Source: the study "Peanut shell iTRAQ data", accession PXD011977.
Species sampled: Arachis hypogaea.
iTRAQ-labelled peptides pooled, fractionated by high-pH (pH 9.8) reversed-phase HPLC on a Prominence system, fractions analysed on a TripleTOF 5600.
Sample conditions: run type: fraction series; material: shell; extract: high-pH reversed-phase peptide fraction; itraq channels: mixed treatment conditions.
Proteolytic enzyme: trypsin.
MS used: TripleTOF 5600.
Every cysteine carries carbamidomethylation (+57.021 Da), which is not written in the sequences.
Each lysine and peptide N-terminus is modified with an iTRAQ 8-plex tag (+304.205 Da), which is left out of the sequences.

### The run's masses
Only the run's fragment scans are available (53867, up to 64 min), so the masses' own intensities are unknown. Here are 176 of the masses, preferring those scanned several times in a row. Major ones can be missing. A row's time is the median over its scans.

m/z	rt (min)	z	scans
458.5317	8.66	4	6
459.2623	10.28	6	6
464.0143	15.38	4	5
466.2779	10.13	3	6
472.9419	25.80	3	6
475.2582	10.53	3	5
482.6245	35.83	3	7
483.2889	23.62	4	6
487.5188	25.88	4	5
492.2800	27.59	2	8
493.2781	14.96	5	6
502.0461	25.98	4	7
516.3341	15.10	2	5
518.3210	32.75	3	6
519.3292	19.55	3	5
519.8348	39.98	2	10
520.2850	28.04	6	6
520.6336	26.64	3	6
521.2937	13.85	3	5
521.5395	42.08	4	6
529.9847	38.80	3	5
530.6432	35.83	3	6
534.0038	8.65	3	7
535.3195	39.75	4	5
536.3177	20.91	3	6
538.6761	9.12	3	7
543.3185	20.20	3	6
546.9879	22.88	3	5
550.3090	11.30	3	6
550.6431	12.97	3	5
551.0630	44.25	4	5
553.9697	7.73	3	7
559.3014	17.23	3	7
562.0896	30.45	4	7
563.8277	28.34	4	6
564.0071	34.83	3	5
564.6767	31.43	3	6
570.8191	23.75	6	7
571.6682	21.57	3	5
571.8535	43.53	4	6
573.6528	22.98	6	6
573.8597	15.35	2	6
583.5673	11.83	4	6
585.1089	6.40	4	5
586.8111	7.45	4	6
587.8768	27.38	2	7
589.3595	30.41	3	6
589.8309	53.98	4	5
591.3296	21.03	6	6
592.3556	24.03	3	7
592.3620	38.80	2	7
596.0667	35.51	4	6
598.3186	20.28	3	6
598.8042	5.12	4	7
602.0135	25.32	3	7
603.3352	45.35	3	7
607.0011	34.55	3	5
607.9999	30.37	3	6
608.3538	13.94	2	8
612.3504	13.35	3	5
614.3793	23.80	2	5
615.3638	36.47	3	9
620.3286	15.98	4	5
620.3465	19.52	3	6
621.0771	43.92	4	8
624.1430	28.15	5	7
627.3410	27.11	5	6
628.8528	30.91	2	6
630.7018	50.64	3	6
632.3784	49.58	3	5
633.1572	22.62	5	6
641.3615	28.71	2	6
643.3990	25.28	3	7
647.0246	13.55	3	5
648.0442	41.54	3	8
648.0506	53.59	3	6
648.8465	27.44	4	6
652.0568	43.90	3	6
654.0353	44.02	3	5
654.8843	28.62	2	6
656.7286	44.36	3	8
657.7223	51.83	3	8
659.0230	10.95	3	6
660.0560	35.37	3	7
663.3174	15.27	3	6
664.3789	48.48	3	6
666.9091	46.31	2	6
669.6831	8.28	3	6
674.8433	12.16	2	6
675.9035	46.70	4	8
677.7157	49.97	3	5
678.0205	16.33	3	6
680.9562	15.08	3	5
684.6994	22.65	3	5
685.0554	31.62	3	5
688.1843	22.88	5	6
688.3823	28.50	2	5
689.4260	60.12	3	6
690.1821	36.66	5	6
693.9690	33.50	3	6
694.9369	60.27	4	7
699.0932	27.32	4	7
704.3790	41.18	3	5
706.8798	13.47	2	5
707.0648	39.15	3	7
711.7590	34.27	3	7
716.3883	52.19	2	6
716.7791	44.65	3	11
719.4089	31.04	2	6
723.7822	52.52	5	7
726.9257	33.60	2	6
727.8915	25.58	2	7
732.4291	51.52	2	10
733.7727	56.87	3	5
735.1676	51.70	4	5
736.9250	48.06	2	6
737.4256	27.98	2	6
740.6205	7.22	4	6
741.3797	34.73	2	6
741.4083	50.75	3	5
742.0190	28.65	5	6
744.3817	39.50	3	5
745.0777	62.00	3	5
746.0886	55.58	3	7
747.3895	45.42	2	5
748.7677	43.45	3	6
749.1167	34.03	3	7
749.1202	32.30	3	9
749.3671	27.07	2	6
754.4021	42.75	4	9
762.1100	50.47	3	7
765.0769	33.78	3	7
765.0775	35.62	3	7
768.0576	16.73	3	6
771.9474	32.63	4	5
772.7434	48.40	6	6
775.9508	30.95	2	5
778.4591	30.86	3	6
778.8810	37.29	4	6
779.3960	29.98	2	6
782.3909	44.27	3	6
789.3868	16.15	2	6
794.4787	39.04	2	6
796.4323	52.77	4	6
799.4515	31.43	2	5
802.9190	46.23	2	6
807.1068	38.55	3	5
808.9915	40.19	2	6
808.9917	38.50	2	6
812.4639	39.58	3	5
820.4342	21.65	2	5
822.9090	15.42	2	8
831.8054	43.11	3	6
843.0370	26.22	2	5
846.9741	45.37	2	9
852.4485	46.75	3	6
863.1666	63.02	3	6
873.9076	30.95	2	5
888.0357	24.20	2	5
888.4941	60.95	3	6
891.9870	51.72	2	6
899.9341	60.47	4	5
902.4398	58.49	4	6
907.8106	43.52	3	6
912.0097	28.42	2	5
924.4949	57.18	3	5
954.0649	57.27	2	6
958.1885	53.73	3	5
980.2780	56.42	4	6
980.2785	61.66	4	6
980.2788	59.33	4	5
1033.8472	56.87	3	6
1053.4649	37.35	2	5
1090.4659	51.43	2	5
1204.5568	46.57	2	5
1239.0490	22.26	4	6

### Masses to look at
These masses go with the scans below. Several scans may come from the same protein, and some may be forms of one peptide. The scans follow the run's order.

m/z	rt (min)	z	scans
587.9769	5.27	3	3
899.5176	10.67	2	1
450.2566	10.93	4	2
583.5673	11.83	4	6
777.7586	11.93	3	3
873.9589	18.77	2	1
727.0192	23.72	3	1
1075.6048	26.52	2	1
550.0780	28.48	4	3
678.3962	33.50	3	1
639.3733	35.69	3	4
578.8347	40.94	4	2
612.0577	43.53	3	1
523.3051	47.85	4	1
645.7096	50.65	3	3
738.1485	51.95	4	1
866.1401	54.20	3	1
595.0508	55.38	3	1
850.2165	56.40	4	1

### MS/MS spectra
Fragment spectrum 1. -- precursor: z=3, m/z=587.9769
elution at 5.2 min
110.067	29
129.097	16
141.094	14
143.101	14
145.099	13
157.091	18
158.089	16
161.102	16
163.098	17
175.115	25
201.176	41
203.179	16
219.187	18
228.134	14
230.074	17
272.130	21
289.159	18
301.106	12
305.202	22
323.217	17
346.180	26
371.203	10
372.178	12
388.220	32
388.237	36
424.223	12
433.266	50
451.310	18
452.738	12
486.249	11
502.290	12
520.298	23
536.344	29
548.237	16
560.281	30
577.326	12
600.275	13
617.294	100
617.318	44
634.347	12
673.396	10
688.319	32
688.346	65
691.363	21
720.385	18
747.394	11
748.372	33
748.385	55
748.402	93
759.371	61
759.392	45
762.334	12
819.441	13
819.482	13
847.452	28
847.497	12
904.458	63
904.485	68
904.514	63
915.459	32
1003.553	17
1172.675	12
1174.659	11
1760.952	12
Peak identities:
m/z 228.134: int GVA
m/z 230.074: int GGD
m/z 272.130: y(2)-NH3
m/z 289.159: y(2)
m/z 371.203: y(3)-NH3
m/z 388.237: y(3)
m/z 433.266: b(1)
m/z 502.290: b(2)-H2O
m/z 520.298: b(2)
m/z 560.281: y(5)
m/z 577.326: b(3)
m/z 600.275: y(6)-NH3
m/z 617.294: y(6)
m/z 617.318: b(4)-NH3
m/z 634.347: b(4)
m/z 688.346: y(7)
m/z 691.363: b(5)
m/z 720.385: a(6)
m/z 748.385: b(6)
m/z 759.371: y(8)
m/z 847.452: b(7)
m/z 904.485: b(8)
m/z 915.459: y(10)
m/z 1003.553: b(9)
Call: QSGGGGVGVAAGGDVNR, very strong, 99%

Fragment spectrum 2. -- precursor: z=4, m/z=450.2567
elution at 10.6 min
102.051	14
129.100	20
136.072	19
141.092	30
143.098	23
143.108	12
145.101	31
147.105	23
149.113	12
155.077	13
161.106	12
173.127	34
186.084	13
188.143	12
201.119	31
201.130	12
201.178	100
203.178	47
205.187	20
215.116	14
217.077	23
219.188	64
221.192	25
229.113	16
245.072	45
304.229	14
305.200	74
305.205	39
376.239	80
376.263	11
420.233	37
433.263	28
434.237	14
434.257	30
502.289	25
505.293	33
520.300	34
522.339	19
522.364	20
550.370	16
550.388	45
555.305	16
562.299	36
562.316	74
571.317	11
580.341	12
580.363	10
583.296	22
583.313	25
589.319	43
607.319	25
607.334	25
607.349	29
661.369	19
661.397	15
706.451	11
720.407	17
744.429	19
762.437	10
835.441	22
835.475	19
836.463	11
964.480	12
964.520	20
Peak identities:
m/z 433.263: b(2)
m/z 502.289: b(3)-H2O
m/z 520.300: b(3)
m/z 550.388: y(2)
m/z 589.319: b(4)-H2O
m/z 607.334: b(4)
m/z 720.407: b(5)
m/z 835.441: b(6)
m/z 964.480: b(7)
Call: AGSSIDEANVVK, strong, 90%

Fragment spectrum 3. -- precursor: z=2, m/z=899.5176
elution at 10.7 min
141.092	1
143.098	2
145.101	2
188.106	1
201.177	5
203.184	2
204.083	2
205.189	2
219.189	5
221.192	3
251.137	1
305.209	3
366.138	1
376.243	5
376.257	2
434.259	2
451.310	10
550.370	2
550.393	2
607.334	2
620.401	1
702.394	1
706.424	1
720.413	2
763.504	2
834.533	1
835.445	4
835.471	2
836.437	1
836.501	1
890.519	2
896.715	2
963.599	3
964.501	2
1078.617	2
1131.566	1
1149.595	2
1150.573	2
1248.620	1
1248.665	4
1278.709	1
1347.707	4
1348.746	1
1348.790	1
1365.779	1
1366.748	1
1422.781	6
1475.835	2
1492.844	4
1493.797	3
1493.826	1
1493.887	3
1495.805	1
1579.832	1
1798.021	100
The same neutral mass as scan 2, in a different charge state and at about the same time. The peaks in common include scan 2's b(4), b(5), b(6), b(7) and y(2).
Peak identities:
m/z 376.243: b(1)
m/z 451.310: y(1)
m/z 550.393: y(2)
m/z 607.334: b(4)
m/z 720.413: b(5)
m/z 763.504: y(4)
m/z 834.533: y(5)
m/z 835.445: b(6)
m/z 890.519: parent-H2O 2+
m/z 964.501: b(7)
m/z 1078.617: y(7)
m/z 1131.566: b(9)-H2O
m/z 1248.620: b(10)
m/z 1278.709: y(9)
m/z 1347.707: b(11)
m/z 1348.746: y(10)-NH3
m/z 1365.779: y(10)
m/z 1422.781: y(11)
m/z 1798.021: parent
Call: AGSSIDEANVVK, very strong, 99%

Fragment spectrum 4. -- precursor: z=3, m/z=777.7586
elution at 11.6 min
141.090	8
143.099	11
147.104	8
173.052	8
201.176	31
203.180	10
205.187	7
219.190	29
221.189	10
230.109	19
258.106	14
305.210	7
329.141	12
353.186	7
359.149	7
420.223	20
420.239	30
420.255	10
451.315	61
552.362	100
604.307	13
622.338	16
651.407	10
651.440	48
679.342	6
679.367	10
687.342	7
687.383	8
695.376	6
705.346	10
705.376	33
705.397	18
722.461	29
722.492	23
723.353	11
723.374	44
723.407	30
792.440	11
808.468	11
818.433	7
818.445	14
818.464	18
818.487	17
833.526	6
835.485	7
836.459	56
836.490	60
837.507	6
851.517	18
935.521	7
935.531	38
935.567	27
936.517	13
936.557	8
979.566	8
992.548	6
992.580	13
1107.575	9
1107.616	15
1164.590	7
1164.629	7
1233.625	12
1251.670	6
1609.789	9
Peak identities:
m/z 258.106: int QE
m/z 305.210: intact tag
m/z 329.141: int QEA
m/z 420.239: b(1)
m/z 451.315: y(1)
m/z 552.362: y(2)
m/z 622.338: b(3)
m/z 651.440: y(3)
m/z 705.376: b(4)-H2O
m/z 722.461: y(4)
m/z 723.374: b(4)
m/z 808.468: a(5)
m/z 818.464: b(5)-H2O
m/z 836.459: b(5)
m/z 851.517: y(5)
m/z 935.531: b(6)
m/z 979.566: y(6)
m/z 992.548: b(7)
m/z 1107.575: b(8)
m/z 1164.590: b(9)
m/z 1233.625: b(10)-H2O
m/z 1609.789: b(13)
Call: DTTTIVGDGSTQEAVTK, very strong, 99%

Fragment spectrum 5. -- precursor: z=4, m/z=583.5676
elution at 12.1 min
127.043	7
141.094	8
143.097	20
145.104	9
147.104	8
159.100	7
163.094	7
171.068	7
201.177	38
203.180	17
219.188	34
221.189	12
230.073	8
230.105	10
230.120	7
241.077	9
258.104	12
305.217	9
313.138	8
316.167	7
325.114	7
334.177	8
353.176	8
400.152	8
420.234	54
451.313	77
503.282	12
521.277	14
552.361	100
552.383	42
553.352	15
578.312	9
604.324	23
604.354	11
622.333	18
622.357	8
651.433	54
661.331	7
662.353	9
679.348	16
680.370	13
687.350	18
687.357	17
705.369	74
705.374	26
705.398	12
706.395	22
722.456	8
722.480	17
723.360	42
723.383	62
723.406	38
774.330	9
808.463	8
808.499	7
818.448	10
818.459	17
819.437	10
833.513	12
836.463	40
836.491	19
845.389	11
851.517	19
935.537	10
The same neutral mass as scan 4, in a different charge state and at about the same time. The peaks in common include that scan's b(3), b(4), b(5), b(6), y(1), y(2), y(3) and y(5).
Peak identities:
m/z 420.234: b(1)
m/z 451.313: y(1)
m/z 503.282: b(2)-H2O
m/z 521.277: b(2)
m/z 552.361: y(2)
m/z 604.324: b(3)-H2O
m/z 622.333: b(3)
m/z 651.433: y(3)
m/z 705.374: b(4)-H2O
m/z 722.480: y(4)
m/z 723.383: b(4)
m/z 818.459: b(5)-H2O
m/z 833.513: y(5)-H2O
m/z 836.463: b(5)
m/z 851.517: y(5)
m/z 935.537: b(6)
Call: DTTTIVGDGSTQEAVTK, very strong, 99%

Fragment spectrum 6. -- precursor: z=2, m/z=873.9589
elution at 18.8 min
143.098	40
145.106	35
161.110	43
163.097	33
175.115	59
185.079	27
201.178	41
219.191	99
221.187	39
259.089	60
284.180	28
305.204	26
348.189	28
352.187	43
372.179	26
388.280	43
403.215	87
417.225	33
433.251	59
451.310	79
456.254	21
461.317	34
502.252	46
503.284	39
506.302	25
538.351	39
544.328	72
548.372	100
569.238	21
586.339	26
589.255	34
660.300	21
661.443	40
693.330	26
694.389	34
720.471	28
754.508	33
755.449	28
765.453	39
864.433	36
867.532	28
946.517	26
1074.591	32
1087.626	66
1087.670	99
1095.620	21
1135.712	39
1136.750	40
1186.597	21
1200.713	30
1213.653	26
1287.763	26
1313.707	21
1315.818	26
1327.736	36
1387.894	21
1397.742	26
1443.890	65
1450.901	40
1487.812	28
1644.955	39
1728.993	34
Peak identities: no assignments
Call: unassigned

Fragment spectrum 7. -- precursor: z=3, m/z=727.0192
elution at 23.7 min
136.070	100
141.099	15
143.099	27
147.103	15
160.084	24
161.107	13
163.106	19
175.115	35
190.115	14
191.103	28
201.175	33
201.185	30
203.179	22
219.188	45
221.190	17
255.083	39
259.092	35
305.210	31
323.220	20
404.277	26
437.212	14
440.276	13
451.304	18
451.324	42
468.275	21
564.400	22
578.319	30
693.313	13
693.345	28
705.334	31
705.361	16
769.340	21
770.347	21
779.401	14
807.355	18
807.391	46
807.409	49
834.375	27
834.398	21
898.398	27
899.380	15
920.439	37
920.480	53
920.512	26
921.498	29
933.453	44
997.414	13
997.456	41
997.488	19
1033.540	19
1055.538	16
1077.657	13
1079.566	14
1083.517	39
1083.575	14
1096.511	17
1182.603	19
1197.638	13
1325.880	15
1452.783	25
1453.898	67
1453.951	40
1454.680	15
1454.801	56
Peak identities:
m/z 437.212: y(3)
m/z 578.319: b(3)
m/z 693.345: b(4)
m/z 769.340: y(6)
m/z 807.391: b(5)
m/z 898.398: y(7)
m/z 920.480: b(6)
m/z 933.453: y(8)-CH4SO
m/z 997.456: y(8)
m/z 1083.517: b(7)
m/z 1096.511: y(9)
m/z 1182.603: b(8)
Call: SADN[Deamidated]NLYVVEGM[Oxidation]QFDR, strong, 95%

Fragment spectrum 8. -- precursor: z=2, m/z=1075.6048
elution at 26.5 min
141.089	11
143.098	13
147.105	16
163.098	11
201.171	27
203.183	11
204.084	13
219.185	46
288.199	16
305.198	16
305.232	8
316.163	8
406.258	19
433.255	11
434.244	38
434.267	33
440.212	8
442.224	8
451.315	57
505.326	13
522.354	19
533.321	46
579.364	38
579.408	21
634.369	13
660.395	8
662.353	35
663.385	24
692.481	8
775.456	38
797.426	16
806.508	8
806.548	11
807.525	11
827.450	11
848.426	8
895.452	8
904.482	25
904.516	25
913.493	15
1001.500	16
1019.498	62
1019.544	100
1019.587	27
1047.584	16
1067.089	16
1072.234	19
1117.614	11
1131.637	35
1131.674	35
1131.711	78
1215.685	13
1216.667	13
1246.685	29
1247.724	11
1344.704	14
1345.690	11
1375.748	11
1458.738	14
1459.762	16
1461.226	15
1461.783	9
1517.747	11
Peak identities:
m/z 406.258: a(1)
m/z 440.212: int PVEN
m/z 451.315: y(1)
m/z 505.326: a(2)
m/z 522.354: y(2)
m/z 533.321: b(2)
m/z 634.369: a(3)
m/z 662.353: b(3)
m/z 775.456: b(4)
m/z 806.508: y(5)
m/z 904.482: b(5)
m/z 1001.500: b(6)-H2O
m/z 1067.089: parent-NH3 2+
m/z 1131.674: y(8)
m/z 1246.685: y(9)
m/z 1344.704: b(9)
m/z 1375.748: y(10)
m/z 1458.738: b(10)
Call: EVELEDPVENIGAK, very strong, 99%

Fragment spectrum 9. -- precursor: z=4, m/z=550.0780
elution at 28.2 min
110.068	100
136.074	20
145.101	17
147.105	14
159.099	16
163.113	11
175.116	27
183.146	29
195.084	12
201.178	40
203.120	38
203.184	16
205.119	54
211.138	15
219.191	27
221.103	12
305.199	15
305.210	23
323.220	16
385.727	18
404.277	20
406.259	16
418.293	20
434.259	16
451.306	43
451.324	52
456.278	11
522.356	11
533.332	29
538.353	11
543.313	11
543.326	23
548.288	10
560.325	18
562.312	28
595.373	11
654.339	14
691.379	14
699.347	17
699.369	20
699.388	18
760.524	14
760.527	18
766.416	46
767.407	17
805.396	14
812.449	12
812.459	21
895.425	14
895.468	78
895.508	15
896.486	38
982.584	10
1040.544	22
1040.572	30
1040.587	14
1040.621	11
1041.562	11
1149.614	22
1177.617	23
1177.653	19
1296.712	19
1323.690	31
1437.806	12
Peak identities:
m/z 406.259: a(1)
m/z 434.259: b(1)
m/z 451.324: y(1)
m/z 562.312: b(2)
m/z 654.339: b(8)-NH3 2+
m/z 699.369: b(3)
m/z 760.524: y(4)
m/z 812.459: b(4)
m/z 1040.572: b(6)
m/z 1177.617: b(7)
m/z 1437.806: b(9)
Call: EQHLVEHFIPLVK, very strong, 99%

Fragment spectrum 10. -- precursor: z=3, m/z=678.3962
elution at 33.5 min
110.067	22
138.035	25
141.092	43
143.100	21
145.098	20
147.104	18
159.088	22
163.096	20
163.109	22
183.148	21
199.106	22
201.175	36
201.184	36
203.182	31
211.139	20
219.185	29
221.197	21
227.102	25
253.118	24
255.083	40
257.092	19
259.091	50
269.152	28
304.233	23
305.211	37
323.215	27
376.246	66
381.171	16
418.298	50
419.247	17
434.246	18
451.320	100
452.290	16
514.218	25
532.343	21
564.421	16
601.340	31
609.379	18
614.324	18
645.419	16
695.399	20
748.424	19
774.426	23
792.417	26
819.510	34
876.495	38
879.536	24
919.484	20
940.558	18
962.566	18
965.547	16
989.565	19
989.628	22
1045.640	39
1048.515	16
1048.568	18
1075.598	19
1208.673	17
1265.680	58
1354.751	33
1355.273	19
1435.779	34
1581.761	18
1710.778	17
Peak identities:
m/z 305.211: intact tag
m/z 419.247: b(1)
m/z 451.320: y(1)
m/z 532.343: b(2)
m/z 609.379: y(3)
m/z 645.419: b(3)
m/z 940.558: b(6)-H2O
m/z 1075.598: y(8)
m/z 1208.673: b(9)-H2O
Call: NLIAELGNPTPASK, strong, 90%

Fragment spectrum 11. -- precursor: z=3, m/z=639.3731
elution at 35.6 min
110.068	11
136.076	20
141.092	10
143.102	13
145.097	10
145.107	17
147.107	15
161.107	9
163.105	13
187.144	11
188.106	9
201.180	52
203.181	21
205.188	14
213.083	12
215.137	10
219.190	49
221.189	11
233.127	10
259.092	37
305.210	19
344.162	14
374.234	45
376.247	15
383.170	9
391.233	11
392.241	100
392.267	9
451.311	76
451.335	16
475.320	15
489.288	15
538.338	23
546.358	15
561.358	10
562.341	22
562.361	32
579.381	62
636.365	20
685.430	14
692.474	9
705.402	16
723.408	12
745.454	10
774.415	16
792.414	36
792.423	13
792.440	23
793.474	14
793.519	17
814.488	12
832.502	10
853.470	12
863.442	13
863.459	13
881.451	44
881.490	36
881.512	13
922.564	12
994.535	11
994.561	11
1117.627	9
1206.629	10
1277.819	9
Peak identities:
m/z 392.241: b(1)
m/z 451.311: y(1)
m/z 489.288: b(2)
m/z 562.341: y(2)-NH3
m/z 579.381: y(2)
m/z 636.365: b(3)
m/z 692.474: y(3)
m/z 705.402: y(10)-H2O 2+
m/z 723.408: b(4)
m/z 792.423: b(5)-H2O
m/z 793.519: y(4)
m/z 863.459: b(6)-H2O
m/z 881.451: b(6)
m/z 922.564: y(5)
m/z 994.561: b(7)
m/z 1206.629: b(9)-H2O
Call: SPFSSALETLQK, very strong, 99%

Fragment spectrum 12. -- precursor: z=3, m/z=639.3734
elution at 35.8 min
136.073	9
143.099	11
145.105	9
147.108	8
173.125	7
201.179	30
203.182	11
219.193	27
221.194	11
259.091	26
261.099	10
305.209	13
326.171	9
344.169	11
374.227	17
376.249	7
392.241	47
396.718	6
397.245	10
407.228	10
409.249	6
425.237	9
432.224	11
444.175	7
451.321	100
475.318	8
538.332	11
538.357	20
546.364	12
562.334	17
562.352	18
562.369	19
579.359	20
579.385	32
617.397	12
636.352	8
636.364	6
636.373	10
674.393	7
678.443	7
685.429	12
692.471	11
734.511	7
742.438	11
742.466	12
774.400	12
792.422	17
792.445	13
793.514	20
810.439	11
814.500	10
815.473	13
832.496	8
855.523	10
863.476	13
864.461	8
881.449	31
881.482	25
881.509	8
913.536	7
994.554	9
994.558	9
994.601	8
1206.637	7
Same precursor as scan 11 and at about the same time. The peaks in common include that scan's b(1), b(3), b(7), y(1), y(2), y(3) and y(4).
Peak identities:
m/z 392.241: b(1)
m/z 451.321: y(1)
m/z 562.352: y(2)-NH3
m/z 579.385: y(2)
m/z 636.364: b(3)
m/z 692.471: y(3)
m/z 792.422: b(5)-H2O
m/z 793.514: y(4)
m/z 810.439: b(5)
m/z 863.476: b(6)-H2O
m/z 881.482: b(6)
m/z 994.554: b(7)
m/z 1206.637: b(9)-H2O
Call: SPFSSALETLQK, very strong, 99%

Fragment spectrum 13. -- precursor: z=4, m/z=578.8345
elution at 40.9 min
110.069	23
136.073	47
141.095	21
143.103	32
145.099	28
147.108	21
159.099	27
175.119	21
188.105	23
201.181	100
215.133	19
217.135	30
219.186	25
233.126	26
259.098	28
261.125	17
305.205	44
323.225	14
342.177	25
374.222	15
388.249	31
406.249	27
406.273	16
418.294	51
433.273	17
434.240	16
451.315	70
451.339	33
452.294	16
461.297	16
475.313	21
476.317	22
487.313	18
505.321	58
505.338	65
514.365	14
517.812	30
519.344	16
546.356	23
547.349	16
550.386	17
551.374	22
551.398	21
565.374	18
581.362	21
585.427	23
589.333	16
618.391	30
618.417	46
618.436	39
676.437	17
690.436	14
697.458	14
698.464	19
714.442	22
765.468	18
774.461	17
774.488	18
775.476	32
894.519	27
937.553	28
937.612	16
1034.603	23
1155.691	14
Peak identities:
m/z 406.249: b(1)
m/z 451.315: y(1)
m/z 487.313: b(2)-H2O
m/z 505.321: b(2)
m/z 517.812: y(6) 2+
m/z 618.417: b(3)
m/z 765.468: b(4)
m/z 894.519: b(5)
m/z 937.553: y(5)
m/z 1034.603: y(6)
Call: TVLFEAGQAGPPFLEK, strong, 90%

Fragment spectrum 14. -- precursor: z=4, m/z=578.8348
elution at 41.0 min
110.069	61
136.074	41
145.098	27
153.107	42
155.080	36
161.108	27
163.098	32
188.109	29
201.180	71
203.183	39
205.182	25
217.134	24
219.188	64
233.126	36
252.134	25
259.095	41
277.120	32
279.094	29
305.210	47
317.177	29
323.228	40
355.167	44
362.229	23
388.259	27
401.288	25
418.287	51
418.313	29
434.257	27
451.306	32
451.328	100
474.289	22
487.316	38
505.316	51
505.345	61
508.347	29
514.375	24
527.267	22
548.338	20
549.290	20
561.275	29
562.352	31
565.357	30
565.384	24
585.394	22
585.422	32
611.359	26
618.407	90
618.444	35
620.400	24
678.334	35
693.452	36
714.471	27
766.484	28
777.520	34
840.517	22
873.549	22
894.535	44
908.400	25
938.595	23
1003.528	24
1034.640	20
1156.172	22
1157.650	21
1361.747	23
Peak identities:
m/z 487.316: b(2)-H2O
m/z 562.352: y(2)-H2O
m/z 618.407: b(3)
m/z 693.452: y(3)
m/z 840.517: y(4)
m/z 894.535: b(5)
Call: TVLFEAGQAGPPFLEK, strong, 90%

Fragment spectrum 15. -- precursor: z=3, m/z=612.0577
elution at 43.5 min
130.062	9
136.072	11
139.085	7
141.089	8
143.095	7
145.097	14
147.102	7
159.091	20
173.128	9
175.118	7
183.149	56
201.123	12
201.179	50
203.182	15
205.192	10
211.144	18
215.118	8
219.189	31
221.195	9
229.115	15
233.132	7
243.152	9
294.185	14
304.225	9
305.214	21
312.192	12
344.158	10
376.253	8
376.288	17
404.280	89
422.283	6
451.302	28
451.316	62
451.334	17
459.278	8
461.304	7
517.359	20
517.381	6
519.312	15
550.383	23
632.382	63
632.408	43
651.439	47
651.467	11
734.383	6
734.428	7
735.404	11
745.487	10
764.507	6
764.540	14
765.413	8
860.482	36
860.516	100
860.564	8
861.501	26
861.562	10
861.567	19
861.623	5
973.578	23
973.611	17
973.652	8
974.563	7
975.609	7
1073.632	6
Peak identities:
m/z 173.128: int TV-CO
m/z 183.149: int LP-CO
m/z 201.123: int TV
m/z 211.144: int LP
m/z 229.115: int ID
m/z 305.214: intact tag
m/z 312.192: int PIT
m/z 376.288: a(1)
m/z 404.280: b(1)
m/z 422.283: y(5)-H2O 2+
m/z 451.316: y(1)
m/z 517.359: b(2)
m/z 550.383: y(2)
m/z 632.382: b(3)
m/z 651.439: y(3)
m/z 745.487: b(4)
m/z 764.507: y(4)
m/z 860.516: b(5)
m/z 861.567: y(5)
m/z 973.578: b(6)
Call: VIDLDLPITVK, very strong, 99%

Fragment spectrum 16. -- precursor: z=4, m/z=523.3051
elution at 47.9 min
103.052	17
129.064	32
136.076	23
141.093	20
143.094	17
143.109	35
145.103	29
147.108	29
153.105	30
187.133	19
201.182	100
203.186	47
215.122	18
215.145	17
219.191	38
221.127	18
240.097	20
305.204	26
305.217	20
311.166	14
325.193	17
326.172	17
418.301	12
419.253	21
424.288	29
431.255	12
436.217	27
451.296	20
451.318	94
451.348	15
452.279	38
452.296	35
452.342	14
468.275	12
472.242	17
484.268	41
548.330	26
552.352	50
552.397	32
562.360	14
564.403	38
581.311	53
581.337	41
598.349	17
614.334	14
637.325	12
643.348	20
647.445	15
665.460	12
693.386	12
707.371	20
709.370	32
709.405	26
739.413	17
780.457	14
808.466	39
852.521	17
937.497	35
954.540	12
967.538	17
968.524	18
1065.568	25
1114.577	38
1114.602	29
Peak identities:
m/z 136.076: Y immonium
m/z 451.318: y(1)
m/z 468.275: b(1)
m/z 484.268: b(5) 2+
m/z 562.360: y(7) 2+
m/z 564.403: y(2)
m/z 614.334: b(7) 2+
m/z 707.371: b(9) 2+
m/z 739.413: b(3)
m/z 1114.577: b(6)
Call: YRDLDFIGEILK, very strong, 99%

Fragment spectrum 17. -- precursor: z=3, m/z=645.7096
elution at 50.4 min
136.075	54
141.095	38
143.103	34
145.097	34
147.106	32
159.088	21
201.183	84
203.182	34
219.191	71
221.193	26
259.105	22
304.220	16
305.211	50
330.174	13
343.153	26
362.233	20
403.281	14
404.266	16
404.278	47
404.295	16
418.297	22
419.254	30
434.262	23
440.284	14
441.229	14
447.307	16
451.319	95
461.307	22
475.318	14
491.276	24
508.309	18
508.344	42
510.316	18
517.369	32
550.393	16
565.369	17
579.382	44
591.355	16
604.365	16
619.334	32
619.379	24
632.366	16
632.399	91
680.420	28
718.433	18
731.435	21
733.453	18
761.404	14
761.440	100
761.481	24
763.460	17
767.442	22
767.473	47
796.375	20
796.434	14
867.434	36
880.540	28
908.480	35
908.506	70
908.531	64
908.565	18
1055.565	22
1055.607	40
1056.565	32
Peak identities:
m/z 404.278: b(1)
m/z 451.319: y(1)
m/z 508.344: y(2)
m/z 517.369: b(2)
m/z 579.382: y(3)
m/z 632.399: b(3)
m/z 680.420: y(4)
m/z 761.440: b(4)
m/z 767.442: y(5)
m/z 880.540: y(6)
m/z 908.506: b(5)
m/z 1055.565: b(6)
Call: VLDEFFISTAGK, very strong, 99%

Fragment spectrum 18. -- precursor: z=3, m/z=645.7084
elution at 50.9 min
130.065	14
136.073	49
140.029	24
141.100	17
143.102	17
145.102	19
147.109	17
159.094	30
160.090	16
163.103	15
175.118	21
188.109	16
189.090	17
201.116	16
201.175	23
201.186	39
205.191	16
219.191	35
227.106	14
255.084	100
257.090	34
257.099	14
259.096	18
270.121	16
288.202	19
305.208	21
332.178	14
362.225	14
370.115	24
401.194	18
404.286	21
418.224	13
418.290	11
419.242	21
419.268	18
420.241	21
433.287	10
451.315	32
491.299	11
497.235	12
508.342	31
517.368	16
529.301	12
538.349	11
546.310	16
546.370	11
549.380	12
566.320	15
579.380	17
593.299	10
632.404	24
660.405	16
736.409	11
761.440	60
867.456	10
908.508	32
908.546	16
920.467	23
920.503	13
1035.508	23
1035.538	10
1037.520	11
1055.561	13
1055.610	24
Same precursor as scan 17. Recurring here: scan 17's b(1), b(2), b(4), b(5), y(2) and y(3).
Peak identities:
m/z 404.286: b(1)
m/z 508.342: y(2)
m/z 517.368: b(2)
m/z 579.380: y(3)
m/z 761.440: b(4)
m/z 908.508: b(5)
Call: VLDEFFISTAGK, very strong, 99%

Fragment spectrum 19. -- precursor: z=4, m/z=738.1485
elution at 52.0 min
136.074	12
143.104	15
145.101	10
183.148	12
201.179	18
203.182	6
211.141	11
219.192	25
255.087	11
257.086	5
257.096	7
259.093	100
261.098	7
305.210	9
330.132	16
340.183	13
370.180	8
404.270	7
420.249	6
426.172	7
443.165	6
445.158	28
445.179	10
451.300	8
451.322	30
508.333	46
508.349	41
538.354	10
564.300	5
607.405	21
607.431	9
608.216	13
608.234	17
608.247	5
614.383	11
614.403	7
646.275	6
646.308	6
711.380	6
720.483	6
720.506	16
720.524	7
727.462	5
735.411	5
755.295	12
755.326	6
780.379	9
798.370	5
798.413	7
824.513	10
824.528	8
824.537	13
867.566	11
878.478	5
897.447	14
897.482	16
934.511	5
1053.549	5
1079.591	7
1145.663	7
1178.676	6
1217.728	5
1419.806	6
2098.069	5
Peak identities:
m/z 136.074: Y immonium
m/z 451.322: y(1)
m/z 564.300: b(3)
m/z 614.383: y(2)
m/z 727.462: y(3)
m/z 735.411: y(10) 2+
m/z 780.379: b(5)-H2O
m/z 824.513: y(4)
m/z 897.447: b(6)
Call: N[Deamidated]SGFSVPLEIMPSGQFEPLYK, moderate, 75% / NSGFSVPLEIMPSGQFEPLYK picked at isotope +1, very weak, 10%

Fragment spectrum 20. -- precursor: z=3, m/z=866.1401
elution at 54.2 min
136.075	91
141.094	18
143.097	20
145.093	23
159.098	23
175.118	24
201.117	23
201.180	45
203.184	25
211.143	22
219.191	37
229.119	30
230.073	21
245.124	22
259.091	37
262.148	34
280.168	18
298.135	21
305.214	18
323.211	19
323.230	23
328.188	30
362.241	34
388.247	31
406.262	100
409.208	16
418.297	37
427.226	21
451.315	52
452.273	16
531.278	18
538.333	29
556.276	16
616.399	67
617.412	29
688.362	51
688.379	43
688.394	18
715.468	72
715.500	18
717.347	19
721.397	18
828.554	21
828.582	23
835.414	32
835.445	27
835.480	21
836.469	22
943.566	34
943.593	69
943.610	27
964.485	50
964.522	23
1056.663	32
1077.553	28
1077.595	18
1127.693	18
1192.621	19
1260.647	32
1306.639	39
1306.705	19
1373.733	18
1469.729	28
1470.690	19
Peak identities:
m/z 136.075: Y immonium
m/z 175.118: y(1)
m/z 245.124: y(2)-NH3
m/z 262.148: y(2)
m/z 305.214: intact tag
m/z 328.188: int VLD
m/z 406.262: b(1)
m/z 409.208: y(7)-H2O 2+
m/z 616.399: b(3)
m/z 688.362: y(6)
m/z 715.468: b(4)
m/z 828.554: b(5)
m/z 835.445: y(7)
m/z 943.566: b(6)
m/z 964.485: y(8)
m/z 1056.663: b(7)
m/z 1077.553: y(9)
m/z 1127.693: b(8)
m/z 1306.639: y(11)
Call: TPIVLDLAYNN[Deamidated]IEFPSLESR, weak, 45% / TPIVLDLAYN[Deamidated]NIEFPSLESR, very weak, 35% / TPIVLDLAYNNIEFPSLESR picked at isotope +1, very weak, 10%

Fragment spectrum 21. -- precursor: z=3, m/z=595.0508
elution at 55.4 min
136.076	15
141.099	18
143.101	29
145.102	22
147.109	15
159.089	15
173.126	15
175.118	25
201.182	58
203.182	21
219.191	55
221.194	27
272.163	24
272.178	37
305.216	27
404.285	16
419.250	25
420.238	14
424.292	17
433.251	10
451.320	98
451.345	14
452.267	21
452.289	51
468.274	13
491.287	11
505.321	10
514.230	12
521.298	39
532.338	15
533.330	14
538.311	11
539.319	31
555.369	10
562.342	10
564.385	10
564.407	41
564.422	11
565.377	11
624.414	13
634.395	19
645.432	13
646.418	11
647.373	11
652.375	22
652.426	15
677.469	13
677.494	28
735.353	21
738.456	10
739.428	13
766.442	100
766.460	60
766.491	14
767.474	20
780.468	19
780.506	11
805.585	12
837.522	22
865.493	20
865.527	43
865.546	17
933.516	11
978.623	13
Peak identities:
m/z 305.216: intact tag
m/z 424.292: a(1)
m/z 451.320: y(1)
m/z 452.289: b(1)
m/z 521.298: b(2)-H2O
m/z 539.319: b(2)
m/z 564.407: y(2)
m/z 624.414: a(3)
m/z 634.395: b(3)-H2O
m/z 677.494: y(3)
m/z 766.442: b(4)
m/z 837.522: a(5)
m/z 865.527: b(5)
Call: FSINVLQLLK, very strong, 99%

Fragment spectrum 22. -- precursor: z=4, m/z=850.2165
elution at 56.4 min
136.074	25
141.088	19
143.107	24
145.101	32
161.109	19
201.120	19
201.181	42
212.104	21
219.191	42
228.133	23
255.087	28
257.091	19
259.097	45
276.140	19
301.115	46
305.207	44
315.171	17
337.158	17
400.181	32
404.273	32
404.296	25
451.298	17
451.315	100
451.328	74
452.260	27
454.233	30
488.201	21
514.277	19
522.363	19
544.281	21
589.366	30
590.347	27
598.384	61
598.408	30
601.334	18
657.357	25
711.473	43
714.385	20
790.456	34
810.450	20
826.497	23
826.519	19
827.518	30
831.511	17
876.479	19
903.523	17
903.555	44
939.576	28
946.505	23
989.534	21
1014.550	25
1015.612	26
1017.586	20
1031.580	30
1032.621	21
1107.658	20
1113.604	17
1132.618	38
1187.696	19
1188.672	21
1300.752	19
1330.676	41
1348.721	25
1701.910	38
Peak identities:
m/z 400.181: int NIGD
m/z 451.315: y(1)
m/z 589.366: b(3)
m/z 598.384: y(2)
m/z 657.357: int PALDLF
m/z 711.473: y(3)
m/z 826.497: y(4)
m/z 903.523: b(6)
m/z 939.576: y(5)
m/z 1014.550: b(7)-NH3
m/z 1031.580: b(7)
m/z 1107.658: y(7)
m/z 1132.618: b(8)
m/z 1330.676: b(10)-H2O
m/z 1348.721: b(10)
Call: VGQSNLQTSELLNIGDMEGPALDLFK, strong, 90%

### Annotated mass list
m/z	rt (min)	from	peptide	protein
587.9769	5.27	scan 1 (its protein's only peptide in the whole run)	QSGGGGVGVAAGGDVNR	RRM domain-containing protein (A0A445EWH8) (rests on one peptide)
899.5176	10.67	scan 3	AGSSIDEANVVK	Elongation factor P (A0A444ZKS3)
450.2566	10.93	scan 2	AGSSIDEANVVK	Elongation factor P (A0A444ZKS3)
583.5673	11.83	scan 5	DTTTIVGDGSTQEAVTK	RuBisCO large subunit-binding protein subunit beta (A0A445CHI2)
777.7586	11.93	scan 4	DTTTIVGDGSTQEAVTK	RuBisCO large subunit-binding protein subunit beta (A0A445CHI2)
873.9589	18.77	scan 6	unknown	-
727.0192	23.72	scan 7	SADN[Deamidated]NLYVVEGM[Oxidation]QFDR	RuBisCO large subunit-binding protein subunit beta (A0A445CHI2)
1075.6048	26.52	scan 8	EVELEDPVENIGAK	RuBisCO large subunit-binding protein subunit beta (A0A445CHI2)
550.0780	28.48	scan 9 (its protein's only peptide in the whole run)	EQHLVEHFIPLVK	Phosphatase PP2A regulatory subunit A/Splicing factor 3B subunit 1-like HEAT repeat domain-containing protein (A0A445D298) (rests on one peptide)
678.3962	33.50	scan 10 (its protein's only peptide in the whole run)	NLIAELGNPTPASK	ABC transporter domain-containing protein (A0A445EIK2) (rests on one peptide)
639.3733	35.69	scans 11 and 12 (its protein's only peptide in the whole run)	SPFSSALETLQK	RNase III domain-containing protein (A0A445EQ59) (rests on one peptide)
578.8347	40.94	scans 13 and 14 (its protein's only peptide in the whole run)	TVLFEAGQAGPPFLEK	Phospholipase/carboxylesterase/thioesterase domain-containing protein (A0A444ZCW9) (rests on one peptide)
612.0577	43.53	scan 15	VIDLDLPITVK	Elongation factor P (A0A444ZKS3)
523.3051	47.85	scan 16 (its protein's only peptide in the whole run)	YRDLDFIGEILK	BAHD acyltransferase (A0A444ZS56) (rests on one peptide)
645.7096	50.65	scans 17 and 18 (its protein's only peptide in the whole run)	VLDEFFISTAGK	5'-deoxynucleotidase (A0A445CZT3) (rests on one peptide)
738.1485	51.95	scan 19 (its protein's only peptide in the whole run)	N[Deamidated]SGFSVPLEIMPSGQFEPLYK (uncertain)	PPIase cyclophilin-type domain-containing protein (A0A445A451) (rests on one peptide)
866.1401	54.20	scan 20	TPIVLDLAYNN[Deamidated]IEFPSLESR (uncertain)	Signal recognition particle subunit SRP68 (A0A444XXH6)
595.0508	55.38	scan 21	FSINVLQLLK	Signal recognition particle subunit SRP68 (A0A444XXH6)
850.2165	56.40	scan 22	VGQSNLQTSELLNIGDMEGPALDLFK	Signal recognition particle subunit SRP68 (A0A444XXH6)

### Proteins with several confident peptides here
- Scans 2, 3 and 15: 2 peptides of Elongation factor P (Ahy_B04g071471, A0A444ZKS3). These scans cover residues 108-119 and 172-182 of its 237 residues.
- Scans 4, 5, 7 and 8: 3 peptides of RuBisCO large subunit-binding protein subunit beta (Ahy_A07g036963, A0A445CHI2). These scans cover residues 116-129, 238-253 and 384-400 of its 602 residues.
- Scans 20, 21 and 22: 3 peptides of Signal recognition particle subunit SRP68 (Ahy_B08g089044, A0A444XXH6). These scans cover residues 27-36, 220-245 and 567-586 of its 600 residues.